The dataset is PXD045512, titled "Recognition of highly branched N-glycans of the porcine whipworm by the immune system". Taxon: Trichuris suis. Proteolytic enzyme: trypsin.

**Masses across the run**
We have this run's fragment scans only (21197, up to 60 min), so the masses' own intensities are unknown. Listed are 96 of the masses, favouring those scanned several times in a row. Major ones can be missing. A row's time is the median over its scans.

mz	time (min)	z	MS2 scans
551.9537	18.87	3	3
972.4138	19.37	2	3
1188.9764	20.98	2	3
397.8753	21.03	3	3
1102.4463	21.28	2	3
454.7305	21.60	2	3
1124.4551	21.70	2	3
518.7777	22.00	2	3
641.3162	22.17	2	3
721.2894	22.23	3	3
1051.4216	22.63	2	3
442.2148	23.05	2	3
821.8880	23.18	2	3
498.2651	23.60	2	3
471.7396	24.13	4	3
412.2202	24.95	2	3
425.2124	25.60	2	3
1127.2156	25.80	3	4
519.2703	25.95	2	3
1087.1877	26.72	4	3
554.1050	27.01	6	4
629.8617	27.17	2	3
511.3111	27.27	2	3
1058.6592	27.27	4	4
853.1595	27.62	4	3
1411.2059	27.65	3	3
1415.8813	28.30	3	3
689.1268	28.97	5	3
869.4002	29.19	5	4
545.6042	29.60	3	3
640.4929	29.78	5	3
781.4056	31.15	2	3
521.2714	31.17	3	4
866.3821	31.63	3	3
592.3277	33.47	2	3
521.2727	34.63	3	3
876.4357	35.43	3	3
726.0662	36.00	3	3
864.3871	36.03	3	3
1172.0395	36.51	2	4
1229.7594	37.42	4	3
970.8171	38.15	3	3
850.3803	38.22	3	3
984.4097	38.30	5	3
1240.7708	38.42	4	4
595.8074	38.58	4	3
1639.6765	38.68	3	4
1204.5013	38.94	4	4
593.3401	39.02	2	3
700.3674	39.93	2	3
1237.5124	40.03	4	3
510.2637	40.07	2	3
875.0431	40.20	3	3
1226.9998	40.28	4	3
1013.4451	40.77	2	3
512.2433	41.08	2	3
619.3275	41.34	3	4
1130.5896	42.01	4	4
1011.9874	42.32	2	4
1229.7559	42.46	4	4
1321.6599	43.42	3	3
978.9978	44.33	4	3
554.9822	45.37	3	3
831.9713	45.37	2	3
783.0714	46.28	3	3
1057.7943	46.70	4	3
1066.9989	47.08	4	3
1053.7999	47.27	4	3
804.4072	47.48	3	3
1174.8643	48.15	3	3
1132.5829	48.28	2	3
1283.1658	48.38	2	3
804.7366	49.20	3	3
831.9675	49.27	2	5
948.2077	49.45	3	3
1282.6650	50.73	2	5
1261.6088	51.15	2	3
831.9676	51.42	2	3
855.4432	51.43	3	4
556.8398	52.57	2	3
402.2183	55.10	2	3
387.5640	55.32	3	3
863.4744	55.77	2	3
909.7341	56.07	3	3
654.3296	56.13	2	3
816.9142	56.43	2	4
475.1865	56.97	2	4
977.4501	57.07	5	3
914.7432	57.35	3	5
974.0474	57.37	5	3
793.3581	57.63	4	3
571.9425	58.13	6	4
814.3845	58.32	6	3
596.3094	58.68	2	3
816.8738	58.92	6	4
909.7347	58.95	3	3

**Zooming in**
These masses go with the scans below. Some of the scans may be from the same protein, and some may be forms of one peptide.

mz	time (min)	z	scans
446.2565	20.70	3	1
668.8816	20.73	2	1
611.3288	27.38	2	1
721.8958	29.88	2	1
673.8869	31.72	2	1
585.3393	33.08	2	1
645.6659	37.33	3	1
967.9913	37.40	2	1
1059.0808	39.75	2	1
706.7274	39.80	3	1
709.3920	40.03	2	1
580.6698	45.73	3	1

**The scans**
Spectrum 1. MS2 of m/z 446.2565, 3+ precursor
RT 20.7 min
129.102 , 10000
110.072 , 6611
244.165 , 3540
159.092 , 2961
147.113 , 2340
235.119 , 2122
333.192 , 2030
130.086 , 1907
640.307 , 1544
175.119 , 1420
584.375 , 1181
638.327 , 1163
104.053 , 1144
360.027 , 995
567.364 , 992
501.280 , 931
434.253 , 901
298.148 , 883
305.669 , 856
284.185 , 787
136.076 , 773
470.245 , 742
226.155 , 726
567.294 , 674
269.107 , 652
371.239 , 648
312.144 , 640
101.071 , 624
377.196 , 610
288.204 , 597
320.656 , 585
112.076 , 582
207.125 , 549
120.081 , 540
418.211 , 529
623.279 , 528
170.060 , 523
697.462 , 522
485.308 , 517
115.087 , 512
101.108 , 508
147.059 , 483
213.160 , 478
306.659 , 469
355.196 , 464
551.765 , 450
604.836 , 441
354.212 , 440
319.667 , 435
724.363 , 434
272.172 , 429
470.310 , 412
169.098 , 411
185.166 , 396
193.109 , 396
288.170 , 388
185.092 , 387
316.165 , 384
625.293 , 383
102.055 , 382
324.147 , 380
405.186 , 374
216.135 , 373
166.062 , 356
Sequences that fit:
1) KGETSHIVLQPK | 0.99
Source protein: peptidylprolyl isomerase (M513_11269, A0A085LSA9)
Fragment ions: 101.071 is imm. Q, 101.108 is a1, 102.055 is imm. E, 110.072 is imm. H, 129.102 is y1-H2O, 130.086 is y1-NH3, 147.113 is y1, 169.098 is b2-NH3, 226.155 is y2-H2O, 244.165 is y2, 312.144 is b6-NH3++, 320.656 is b6++, 354.212 is y3-H2O, 355.196 is y3-NH3, 377.196 is b7++, 485.308 is y4, 584.375 is y5, 604.836 is y11++, 623.279 is b6-NH3, 640.307 is b6, 697.462 is y6

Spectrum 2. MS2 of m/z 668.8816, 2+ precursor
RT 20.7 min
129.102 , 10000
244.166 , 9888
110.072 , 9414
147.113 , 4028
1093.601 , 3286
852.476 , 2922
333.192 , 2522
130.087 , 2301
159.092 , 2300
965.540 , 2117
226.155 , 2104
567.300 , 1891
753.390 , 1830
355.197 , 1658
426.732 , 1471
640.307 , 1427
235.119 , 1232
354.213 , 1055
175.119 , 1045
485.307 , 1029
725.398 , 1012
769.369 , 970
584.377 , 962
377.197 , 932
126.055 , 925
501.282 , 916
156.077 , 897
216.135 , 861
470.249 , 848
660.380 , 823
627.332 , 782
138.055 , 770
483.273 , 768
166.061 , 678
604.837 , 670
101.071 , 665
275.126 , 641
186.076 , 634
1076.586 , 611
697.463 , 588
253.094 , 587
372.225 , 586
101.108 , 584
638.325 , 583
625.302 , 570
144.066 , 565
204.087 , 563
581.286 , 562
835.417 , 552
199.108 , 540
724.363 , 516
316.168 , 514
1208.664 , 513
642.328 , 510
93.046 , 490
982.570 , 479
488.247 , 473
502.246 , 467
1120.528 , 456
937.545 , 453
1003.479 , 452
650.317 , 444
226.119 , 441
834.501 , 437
Same neutral mass as scan 1, at another charge and at about the same time. Shared peaks include scan 1's b6, b7++, y1, y2, y4, y5, y6 and y11++.
Sequences that fit:
1) KGETSHIVLQPK | 0.99
Source protein: peptidylprolyl isomerase (M513_11269, A0A085LSA9)
Fragment ions: 101.071 is imm. Q, 101.108 is a1, 110.072 is imm. H, 129.102 is y1-H2O, 130.087 is y1-NH3, 147.113 is y1, 226.119 is int(QP), 226.155 is y2-H2O, 244.166 is y2, 354.213 is y3-H2O, 355.197 is y3-NH3, 372.225 is y3, 377.197 is b7++, 426.732 is b8++, 483.273 is b9++, 485.307 is y4, 584.377 is y5, 604.837 is y11++, 640.307 is b6, 697.463 is y6, 725.398 is a7, 753.390 is b7, 937.545 is a9, 965.540 is b9, 1076.586 is b10-NH3, 1093.601 is b10, 1208.664 is y11

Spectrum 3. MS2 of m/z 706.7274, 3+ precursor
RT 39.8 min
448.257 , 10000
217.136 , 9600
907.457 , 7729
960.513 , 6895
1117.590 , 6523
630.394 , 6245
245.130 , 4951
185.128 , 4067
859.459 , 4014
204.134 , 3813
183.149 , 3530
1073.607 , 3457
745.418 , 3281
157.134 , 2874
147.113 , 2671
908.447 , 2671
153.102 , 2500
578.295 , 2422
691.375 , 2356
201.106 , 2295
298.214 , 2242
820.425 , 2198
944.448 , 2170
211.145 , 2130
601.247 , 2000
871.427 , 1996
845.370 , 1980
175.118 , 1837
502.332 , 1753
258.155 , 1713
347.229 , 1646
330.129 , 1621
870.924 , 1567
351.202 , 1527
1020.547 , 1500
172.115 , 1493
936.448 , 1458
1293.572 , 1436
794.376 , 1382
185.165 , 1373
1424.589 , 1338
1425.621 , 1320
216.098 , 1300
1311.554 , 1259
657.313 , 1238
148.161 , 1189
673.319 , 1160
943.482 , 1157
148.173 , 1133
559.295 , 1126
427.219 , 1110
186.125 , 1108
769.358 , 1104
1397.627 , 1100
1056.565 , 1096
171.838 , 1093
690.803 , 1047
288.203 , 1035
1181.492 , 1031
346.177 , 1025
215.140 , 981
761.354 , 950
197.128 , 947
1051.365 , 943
Sequences that fit:
1) ALLVTNTSSLPLSEIC[+57.0215]ASLK with an M+1 precursor | 0.95
Source protein: PDZ domain-containing protein (M514_17550, A0A085NL54)
Fragment ions: 147.113 is y1, 157.134 is a2, 185.128 is b2, 298.214 is b3, 347.229 is y3, 427.219 is int(PLSE), 559.295 is y10++, 578.295 is y5, 691.375 is y6, 820.425 is y7, 907.457 is y8, 1020.547 is y9, 1117.590 is y10

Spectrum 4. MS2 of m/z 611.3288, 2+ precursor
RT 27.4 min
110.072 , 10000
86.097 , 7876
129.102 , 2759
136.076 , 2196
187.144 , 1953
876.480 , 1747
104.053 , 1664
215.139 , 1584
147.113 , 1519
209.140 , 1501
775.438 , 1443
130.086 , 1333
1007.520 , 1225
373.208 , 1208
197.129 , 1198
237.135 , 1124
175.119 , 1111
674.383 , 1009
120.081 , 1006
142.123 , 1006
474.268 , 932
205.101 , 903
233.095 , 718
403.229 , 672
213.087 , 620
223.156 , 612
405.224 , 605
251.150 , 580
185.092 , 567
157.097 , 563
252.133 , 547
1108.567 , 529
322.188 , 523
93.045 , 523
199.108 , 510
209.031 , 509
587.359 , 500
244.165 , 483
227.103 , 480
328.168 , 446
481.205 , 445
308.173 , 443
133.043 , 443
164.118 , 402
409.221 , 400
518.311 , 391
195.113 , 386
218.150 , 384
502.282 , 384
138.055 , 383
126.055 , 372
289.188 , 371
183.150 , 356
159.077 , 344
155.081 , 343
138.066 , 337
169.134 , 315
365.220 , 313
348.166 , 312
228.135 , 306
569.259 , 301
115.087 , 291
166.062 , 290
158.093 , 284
Sequences that fit:
1) ITMTTSLANAAK | 0.99
Source protein: PDZ domain-containing protein (M514_17550, A0A085NL54)
Fragment ions: 86.097 is imm. L/I, 104.053 is imm. M, 129.102 is y1-H2O, 130.086 is y1-NH3, 147.113 is y1, 187.144 is a2, 197.129 is b2-H2O, 205.101 is int(TM-CO), 215.139 is b2, 218.150 is y2, 233.095 is int(TM), 289.188 is y3, 328.168 is b3-H2O, 373.208 is int(TSLA), 403.229 is y4, 474.268 is y5, 674.383 is y7, 775.438 is y8, 876.480 is y9, 1007.520 is y10, 1108.567 is y11

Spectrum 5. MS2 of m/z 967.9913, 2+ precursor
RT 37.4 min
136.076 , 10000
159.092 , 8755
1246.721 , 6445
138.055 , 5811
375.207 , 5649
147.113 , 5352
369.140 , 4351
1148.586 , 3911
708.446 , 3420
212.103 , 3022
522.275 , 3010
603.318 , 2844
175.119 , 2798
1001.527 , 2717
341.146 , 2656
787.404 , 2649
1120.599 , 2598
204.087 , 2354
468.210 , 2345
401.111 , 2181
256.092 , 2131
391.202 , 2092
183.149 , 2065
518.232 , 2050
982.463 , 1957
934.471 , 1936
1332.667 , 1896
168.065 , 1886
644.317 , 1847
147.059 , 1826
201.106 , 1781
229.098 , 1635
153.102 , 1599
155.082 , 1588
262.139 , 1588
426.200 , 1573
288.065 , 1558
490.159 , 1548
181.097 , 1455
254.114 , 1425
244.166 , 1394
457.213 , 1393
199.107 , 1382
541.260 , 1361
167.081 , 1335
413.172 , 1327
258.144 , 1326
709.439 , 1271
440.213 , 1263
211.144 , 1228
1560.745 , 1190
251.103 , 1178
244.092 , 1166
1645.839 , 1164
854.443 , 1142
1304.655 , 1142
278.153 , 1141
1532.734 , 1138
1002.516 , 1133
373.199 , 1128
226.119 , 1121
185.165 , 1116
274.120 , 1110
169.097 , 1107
Sequences that fit:
1) RFPENPIFFPSPMLDK | 0.99
Source protein: PDZ domain-containing protein (M514_17550, A0A085NL54)
Fragment ions: 147.113 is y1, 262.139 is y2, 603.318 is y5, 644.317 is b5, 787.404 is y7, 854.443 is b7, 934.471 is y8, 1001.527 is b8, 1120.599 is a9, 1148.586 is b9, 1332.667 is b11, 1560.745 is b13

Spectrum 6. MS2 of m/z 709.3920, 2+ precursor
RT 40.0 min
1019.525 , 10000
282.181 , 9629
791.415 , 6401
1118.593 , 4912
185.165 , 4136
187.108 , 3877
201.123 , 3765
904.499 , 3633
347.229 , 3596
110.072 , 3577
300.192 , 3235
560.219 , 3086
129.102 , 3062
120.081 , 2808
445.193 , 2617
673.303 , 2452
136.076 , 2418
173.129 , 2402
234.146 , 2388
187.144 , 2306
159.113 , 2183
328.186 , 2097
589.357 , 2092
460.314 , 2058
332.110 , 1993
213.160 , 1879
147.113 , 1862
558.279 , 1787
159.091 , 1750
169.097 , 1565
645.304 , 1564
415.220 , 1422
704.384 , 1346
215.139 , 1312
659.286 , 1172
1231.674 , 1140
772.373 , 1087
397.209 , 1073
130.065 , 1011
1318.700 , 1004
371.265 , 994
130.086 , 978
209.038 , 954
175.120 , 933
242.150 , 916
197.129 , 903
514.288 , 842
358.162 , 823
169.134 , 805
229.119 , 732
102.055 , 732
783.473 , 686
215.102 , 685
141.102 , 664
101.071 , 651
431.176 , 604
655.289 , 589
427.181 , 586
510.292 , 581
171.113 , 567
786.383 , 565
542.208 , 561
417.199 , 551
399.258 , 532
Sequences that fit:
1) VSLVDISDEILSK | 0.99
Source protein: PDZ domain-containing protein (M514_17550, A0A085NL54)
Fragment ions: 102.055 is imm. E, 129.102 is y1-H2O, 130.086 is y1-NH3, 147.113 is y1, 159.113 is a2, 169.097 is b2-H2O, 173.129 is int(SL-CO), 185.165 is int(LV-CO), 187.108 is b2, 201.123 is int(SL), 213.160 is int(LV), 215.102 is int(VD), 229.119 is int(DI), 234.146 is y2, 282.181 is b3-H2O, 300.192 is b3, 328.186 is int(LVD), 332.110 is int(SDE), 347.229 is y3, 358.162 is int(DEI), 371.265 is a4, 399.258 is b4, 415.220 is int(SLVD), 431.176 is int(DISD), 445.193 is int(ISDE), 460.314 is y4, 514.288 is b5, 589.357 is y5, 704.384 is y6, 791.415 is y7, 904.499 is y8, 1019.525 is y9, 1118.593 is y10, 1231.674 is y11, 1318.700 is y12

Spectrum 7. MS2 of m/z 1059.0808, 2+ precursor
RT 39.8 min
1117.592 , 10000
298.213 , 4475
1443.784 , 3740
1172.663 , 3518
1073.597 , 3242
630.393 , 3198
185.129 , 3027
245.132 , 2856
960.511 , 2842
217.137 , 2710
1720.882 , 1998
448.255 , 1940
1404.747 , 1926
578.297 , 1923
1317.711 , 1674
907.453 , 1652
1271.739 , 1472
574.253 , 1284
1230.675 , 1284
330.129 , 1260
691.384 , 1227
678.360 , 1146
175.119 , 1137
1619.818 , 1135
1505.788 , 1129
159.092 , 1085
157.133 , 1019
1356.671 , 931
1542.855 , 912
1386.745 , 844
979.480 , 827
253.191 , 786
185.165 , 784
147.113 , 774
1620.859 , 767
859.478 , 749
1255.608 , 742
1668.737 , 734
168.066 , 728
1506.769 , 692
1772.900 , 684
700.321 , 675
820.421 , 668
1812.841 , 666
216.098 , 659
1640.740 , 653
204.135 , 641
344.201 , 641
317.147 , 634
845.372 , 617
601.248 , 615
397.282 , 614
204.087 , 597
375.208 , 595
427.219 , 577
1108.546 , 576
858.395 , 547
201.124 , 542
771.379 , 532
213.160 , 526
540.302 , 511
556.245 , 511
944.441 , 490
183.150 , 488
Sequences that fit:
1) ALLVTNTSSLPLSEIC[+57.0215]ASLK | 0.99
Source protein: PDZ domain-containing protein (M514_17550, A0A085NL54)
Fragment ions: 147.113 is y1, 157.133 is a2, 185.129 is b2, 298.213 is b3, 317.147 is int(TNT), 397.282 is b4, 427.219 is int(PLSE), 540.302 is int(PLSEI), 578.297 is y5, 691.384 is y6, 820.421 is y7, 907.453 is y8, 1117.592 is y10, 1230.675 is y11, 1317.711 is y12, 1404.747 is y13, 1505.788 is y14, 1720.882 is y16
Likely interfering peptide: MLVDDVGDVVITNDGATILR, 2+, precursor 1058.55. Ions: 175.119 is y1, 245.132 is b2, 344.201 is b3, 574.253 is b5, 630.393 is y6, 845.372 is b8, 944.441 is b9, 960.511 is y9, 1073.597 is y10, 1172.663 is y11, 1271.739 is y12, 1443.784 is y14, 1542.855 is y15, 1772.900 is y17

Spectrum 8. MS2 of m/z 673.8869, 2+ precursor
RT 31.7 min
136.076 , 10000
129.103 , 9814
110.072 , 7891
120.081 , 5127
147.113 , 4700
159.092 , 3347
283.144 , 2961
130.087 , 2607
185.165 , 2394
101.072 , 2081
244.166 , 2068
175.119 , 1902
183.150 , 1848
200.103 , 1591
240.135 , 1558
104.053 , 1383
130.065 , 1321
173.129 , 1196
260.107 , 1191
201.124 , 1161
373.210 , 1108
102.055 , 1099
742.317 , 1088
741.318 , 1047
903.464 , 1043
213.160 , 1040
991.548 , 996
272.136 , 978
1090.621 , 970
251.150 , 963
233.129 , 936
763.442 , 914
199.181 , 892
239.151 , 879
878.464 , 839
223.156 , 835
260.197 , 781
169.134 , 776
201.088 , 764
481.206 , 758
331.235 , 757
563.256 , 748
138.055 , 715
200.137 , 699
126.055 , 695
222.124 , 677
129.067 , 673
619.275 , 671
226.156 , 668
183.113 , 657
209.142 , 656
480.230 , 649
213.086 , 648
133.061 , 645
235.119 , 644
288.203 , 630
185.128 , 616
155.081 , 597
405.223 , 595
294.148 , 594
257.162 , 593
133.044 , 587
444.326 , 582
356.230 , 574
Sequences that fit:
1) KQVIDGFDIAIK | 0.99
Source protein: peptidylprolyl isomerase (M513_11269, A0A085LSA9)
Fragment ions: 101.072 is imm. Q, 120.081 is imm. F, 129.103 is y1-H2O, 130.087 is y1-NH3, 147.113 is y1, 239.151 is b2-H2O, 240.135 is b2-NH3, 257.162 is b2, 260.197 is y2, 331.235 is y3, 356.230 is b3, 444.326 is y4, 763.442 is y7, 878.464 is y8, 903.464 is b8, 991.548 is y9, 1090.621 is y10

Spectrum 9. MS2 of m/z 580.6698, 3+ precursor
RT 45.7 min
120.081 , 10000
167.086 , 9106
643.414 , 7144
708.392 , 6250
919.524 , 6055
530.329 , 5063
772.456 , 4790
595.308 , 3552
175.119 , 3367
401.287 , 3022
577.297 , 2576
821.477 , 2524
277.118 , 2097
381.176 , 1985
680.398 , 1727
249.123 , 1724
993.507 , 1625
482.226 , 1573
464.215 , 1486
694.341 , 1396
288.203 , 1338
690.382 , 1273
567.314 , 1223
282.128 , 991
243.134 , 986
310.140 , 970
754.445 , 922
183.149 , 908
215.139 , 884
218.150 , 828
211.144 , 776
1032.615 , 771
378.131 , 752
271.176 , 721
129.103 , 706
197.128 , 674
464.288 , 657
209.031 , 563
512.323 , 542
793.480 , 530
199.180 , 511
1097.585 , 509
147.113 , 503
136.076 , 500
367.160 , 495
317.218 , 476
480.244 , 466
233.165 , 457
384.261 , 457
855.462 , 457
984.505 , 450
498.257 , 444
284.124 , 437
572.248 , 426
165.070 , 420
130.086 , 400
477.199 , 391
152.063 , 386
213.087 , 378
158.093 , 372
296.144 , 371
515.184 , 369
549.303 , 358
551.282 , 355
Sequences that fit:
1) IPPDATLIFEIELLR | 0.99
Source protein: peptidylprolyl isomerase (M513_11269, A0A085LSA9)
Fragment ions: 120.081 is imm. F, 158.093 is y1-NH3, 175.119 is y1, 183.149 is a2, 197.128 is int(TL-H2O), 211.144 is b2, 213.087 is int(PD), 215.139 is int(TL), 243.134 is int(EI), 249.123 is int(FE-CO), 271.176 is y2-NH3, 277.118 is int(FE), 284.124 is int(PDA), 288.203 is y2, 310.140 is int(PPD), 381.176 is int(PPDA), 384.261 is y3-NH3, 401.287 is y3, 482.226 is int(PPDAT), 498.257 is int(PDATL), 512.323 is y4-H2O, 530.329 is y4, 567.314 is a6, 577.297 is b6-H2O, 595.308 is b6, 643.414 is y5, 680.398 is a7, 690.382 is b7-H2O, 708.392 is b7, 754.445 is y6-H2O, 772.456 is y6, 793.480 is a8, 821.477 is b8, 919.524 is y7, 1032.615 is y8, 1097.585 is b10

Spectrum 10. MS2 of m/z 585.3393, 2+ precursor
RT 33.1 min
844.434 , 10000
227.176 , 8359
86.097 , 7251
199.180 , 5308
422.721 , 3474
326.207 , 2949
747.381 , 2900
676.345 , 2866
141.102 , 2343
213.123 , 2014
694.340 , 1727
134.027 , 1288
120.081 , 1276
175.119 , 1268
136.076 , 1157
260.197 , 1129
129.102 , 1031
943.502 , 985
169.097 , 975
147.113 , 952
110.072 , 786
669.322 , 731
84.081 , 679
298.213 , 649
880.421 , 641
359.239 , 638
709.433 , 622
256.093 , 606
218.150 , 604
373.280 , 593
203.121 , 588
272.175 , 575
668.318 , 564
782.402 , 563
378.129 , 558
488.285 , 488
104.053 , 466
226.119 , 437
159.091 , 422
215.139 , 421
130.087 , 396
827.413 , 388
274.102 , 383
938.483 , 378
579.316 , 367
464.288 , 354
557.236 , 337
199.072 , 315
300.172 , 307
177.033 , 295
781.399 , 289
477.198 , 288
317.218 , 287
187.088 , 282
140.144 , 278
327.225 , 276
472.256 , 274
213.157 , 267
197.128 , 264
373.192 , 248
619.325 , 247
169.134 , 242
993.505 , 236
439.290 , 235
Sequences that fit:
1) LLVPAGMEAIR | 0.99
Source protein: PDZ domain-containing protein (M514_17550, A0A085NL54)
Fragment ions: 86.097 is imm. L/I, 104.053 is imm. M, 141.102 is int(PA-CO), 169.097 is int(PA), 169.134 is int(VP-CO), 175.119 is y1, 197.128 is int(VP), 199.180 is a2, 226.119 is int(PAG), 227.176 is b2, 359.239 is y3, 422.721 is y8++, 472.256 is y9++, 488.285 is y4, 557.236 is int(PAGMEA), 619.325 is y5, 676.345 is y6, 747.381 is y7, 827.413 is y8-NH3, 844.434 is y8, 943.502 is y9

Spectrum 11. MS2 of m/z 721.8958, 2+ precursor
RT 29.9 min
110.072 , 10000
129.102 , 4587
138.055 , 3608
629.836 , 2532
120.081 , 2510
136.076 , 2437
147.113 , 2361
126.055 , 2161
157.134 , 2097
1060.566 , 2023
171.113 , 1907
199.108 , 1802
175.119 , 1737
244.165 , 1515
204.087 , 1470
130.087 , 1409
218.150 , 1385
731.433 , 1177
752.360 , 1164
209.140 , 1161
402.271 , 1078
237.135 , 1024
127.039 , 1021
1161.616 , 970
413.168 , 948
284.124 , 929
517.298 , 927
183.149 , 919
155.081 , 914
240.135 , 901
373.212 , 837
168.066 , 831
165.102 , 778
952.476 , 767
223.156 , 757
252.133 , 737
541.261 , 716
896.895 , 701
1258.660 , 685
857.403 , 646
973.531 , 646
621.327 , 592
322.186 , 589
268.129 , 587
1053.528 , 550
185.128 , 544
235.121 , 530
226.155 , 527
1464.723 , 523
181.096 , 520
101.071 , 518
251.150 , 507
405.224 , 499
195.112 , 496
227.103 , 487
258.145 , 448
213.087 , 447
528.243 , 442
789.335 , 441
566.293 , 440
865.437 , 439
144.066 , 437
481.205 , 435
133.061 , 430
Sequences that fit:
1) ALPTSNQTIDALAK | 0.99
Source protein: PDZ domain-containing protein (M514_17550, A0A085NL54)
Fragment ions: 101.071 is imm. Q, 129.102 is y1-H2O, 130.087 is y1-NH3, 147.113 is y1, 157.134 is a2, 185.128 is b2, 218.150 is y2, 402.271 is y4, 517.298 is y5, 528.243 is int(PTSNQ), 566.293 is b6-H2O, 621.327 is y12-NH3++, 629.836 is y12++, 731.433 is y7, 973.531 is y9, 1060.566 is y10, 1161.616 is y11, 1258.660 is y12

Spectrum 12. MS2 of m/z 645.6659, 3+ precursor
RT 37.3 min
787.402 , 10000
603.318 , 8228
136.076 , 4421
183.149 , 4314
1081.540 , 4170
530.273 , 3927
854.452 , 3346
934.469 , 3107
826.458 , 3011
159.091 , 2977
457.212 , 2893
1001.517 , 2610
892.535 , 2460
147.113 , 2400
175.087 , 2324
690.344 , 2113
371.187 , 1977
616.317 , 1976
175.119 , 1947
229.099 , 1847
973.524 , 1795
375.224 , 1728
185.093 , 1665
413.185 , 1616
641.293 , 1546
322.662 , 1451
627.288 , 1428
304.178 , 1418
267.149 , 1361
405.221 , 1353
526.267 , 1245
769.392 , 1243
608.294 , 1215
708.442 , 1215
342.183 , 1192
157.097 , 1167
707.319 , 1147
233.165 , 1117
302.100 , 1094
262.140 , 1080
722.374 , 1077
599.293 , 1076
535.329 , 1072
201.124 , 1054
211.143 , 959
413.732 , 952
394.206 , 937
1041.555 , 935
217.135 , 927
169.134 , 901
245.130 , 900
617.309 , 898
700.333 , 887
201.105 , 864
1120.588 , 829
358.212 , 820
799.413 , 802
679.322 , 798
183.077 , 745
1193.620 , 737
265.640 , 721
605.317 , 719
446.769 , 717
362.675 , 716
Same neutral mass as scan 5, in a different charge state and at about the same time. Recurring here: that scan's b7, b8, y1, y2, y5, y7 and y8.
Sequences that fit:
1) RFPENPIFFPSPMLDK | 0.99
Source protein: PDZ domain-containing protein (M514_17550, A0A085NL54)
Fragment ions: 147.113 is y1, 157.097 is int(PS-CO), 183.149 is int(PI-CO), 185.093 is int(PS), 201.105 is int(PM-CO), 211.143 is int(PI), 217.135 is int(FP-CO), 229.099 is int(PM), 245.130 is int(FP), 262.140 is y2, 265.640 is b4++, 304.178 is b2, 322.662 is b5++, 342.183 is int(PML), 358.212 is int(PIF), 362.675 is b6-NH3++, 371.187 is b6++, 375.224 is y3, 394.206 is y7++, 413.185 is int(PSPM), 457.212 is int(PMLD), 526.267 is int(PSPML), 530.273 is b4, 603.318 is y5, 627.288 is b5-NH3, 641.293 is int(PSPMLD), 690.344 is y6, 769.392 is y7-H2O, 787.402 is y7, 826.458 is a7, 854.452 is b7, 934.469 is y8, 973.524 is a8, 1001.517 is b8, 1081.540 is y9

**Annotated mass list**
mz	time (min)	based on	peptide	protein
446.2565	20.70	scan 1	KGETSHIVLQPK	peptidylprolyl isomerase (A0A085LSA9)
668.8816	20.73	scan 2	KGETSHIVLQPK	peptidylprolyl isomerase (A0A085LSA9)
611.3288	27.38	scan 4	ITMTTSLANAAK	PDZ domain-containing protein (A0A085NL54)
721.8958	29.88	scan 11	ALPTSNQTIDALAK	PDZ domain-containing protein (A0A085NL54)
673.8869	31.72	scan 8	KQVIDGFDIAIK	peptidylprolyl isomerase (A0A085LSA9)
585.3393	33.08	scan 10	LLVPAGMEAIR	PDZ domain-containing protein (A0A085NL54)
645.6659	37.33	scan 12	RFPENPIFFPSPMLDK	PDZ domain-containing protein (A0A085NL54)
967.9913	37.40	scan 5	RFPENPIFFPSPMLDK	PDZ domain-containing protein (A0A085NL54)
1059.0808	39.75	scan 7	ALLVTNTSSLPLSEIC[+57.0215]ASLK	PDZ domain-containing protein (A0A085NL54)
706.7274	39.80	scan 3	ALLVTNTSSLPLSEIC[+57.0215]ASLK with an M+1 precursor	PDZ domain-containing protein (A0A085NL54)
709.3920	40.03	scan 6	VSLVDISDEILSK	PDZ domain-containing protein (A0A085NL54)
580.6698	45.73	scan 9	IPPDATLIFEIELLR	peptidylprolyl isomerase (A0A085LSA9)

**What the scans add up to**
- Scans 1, 2, 8 and 9: 3 peptides of peptidylprolyl isomerase (M513_11269, A0A085LSA9). These scans cover residues 74-85, 112-126 and 203-214 of its 421 residues.
- Scans 3, 4, 5, 6, 7, 10, 11 and 12: 6 peptides of PDZ domain-containing protein (M514_17550, A0A085NL54). These scans cover residues 408-420, 455-466, 497-516, 541-554, 577-587 and 635-650 of its 1078 residues.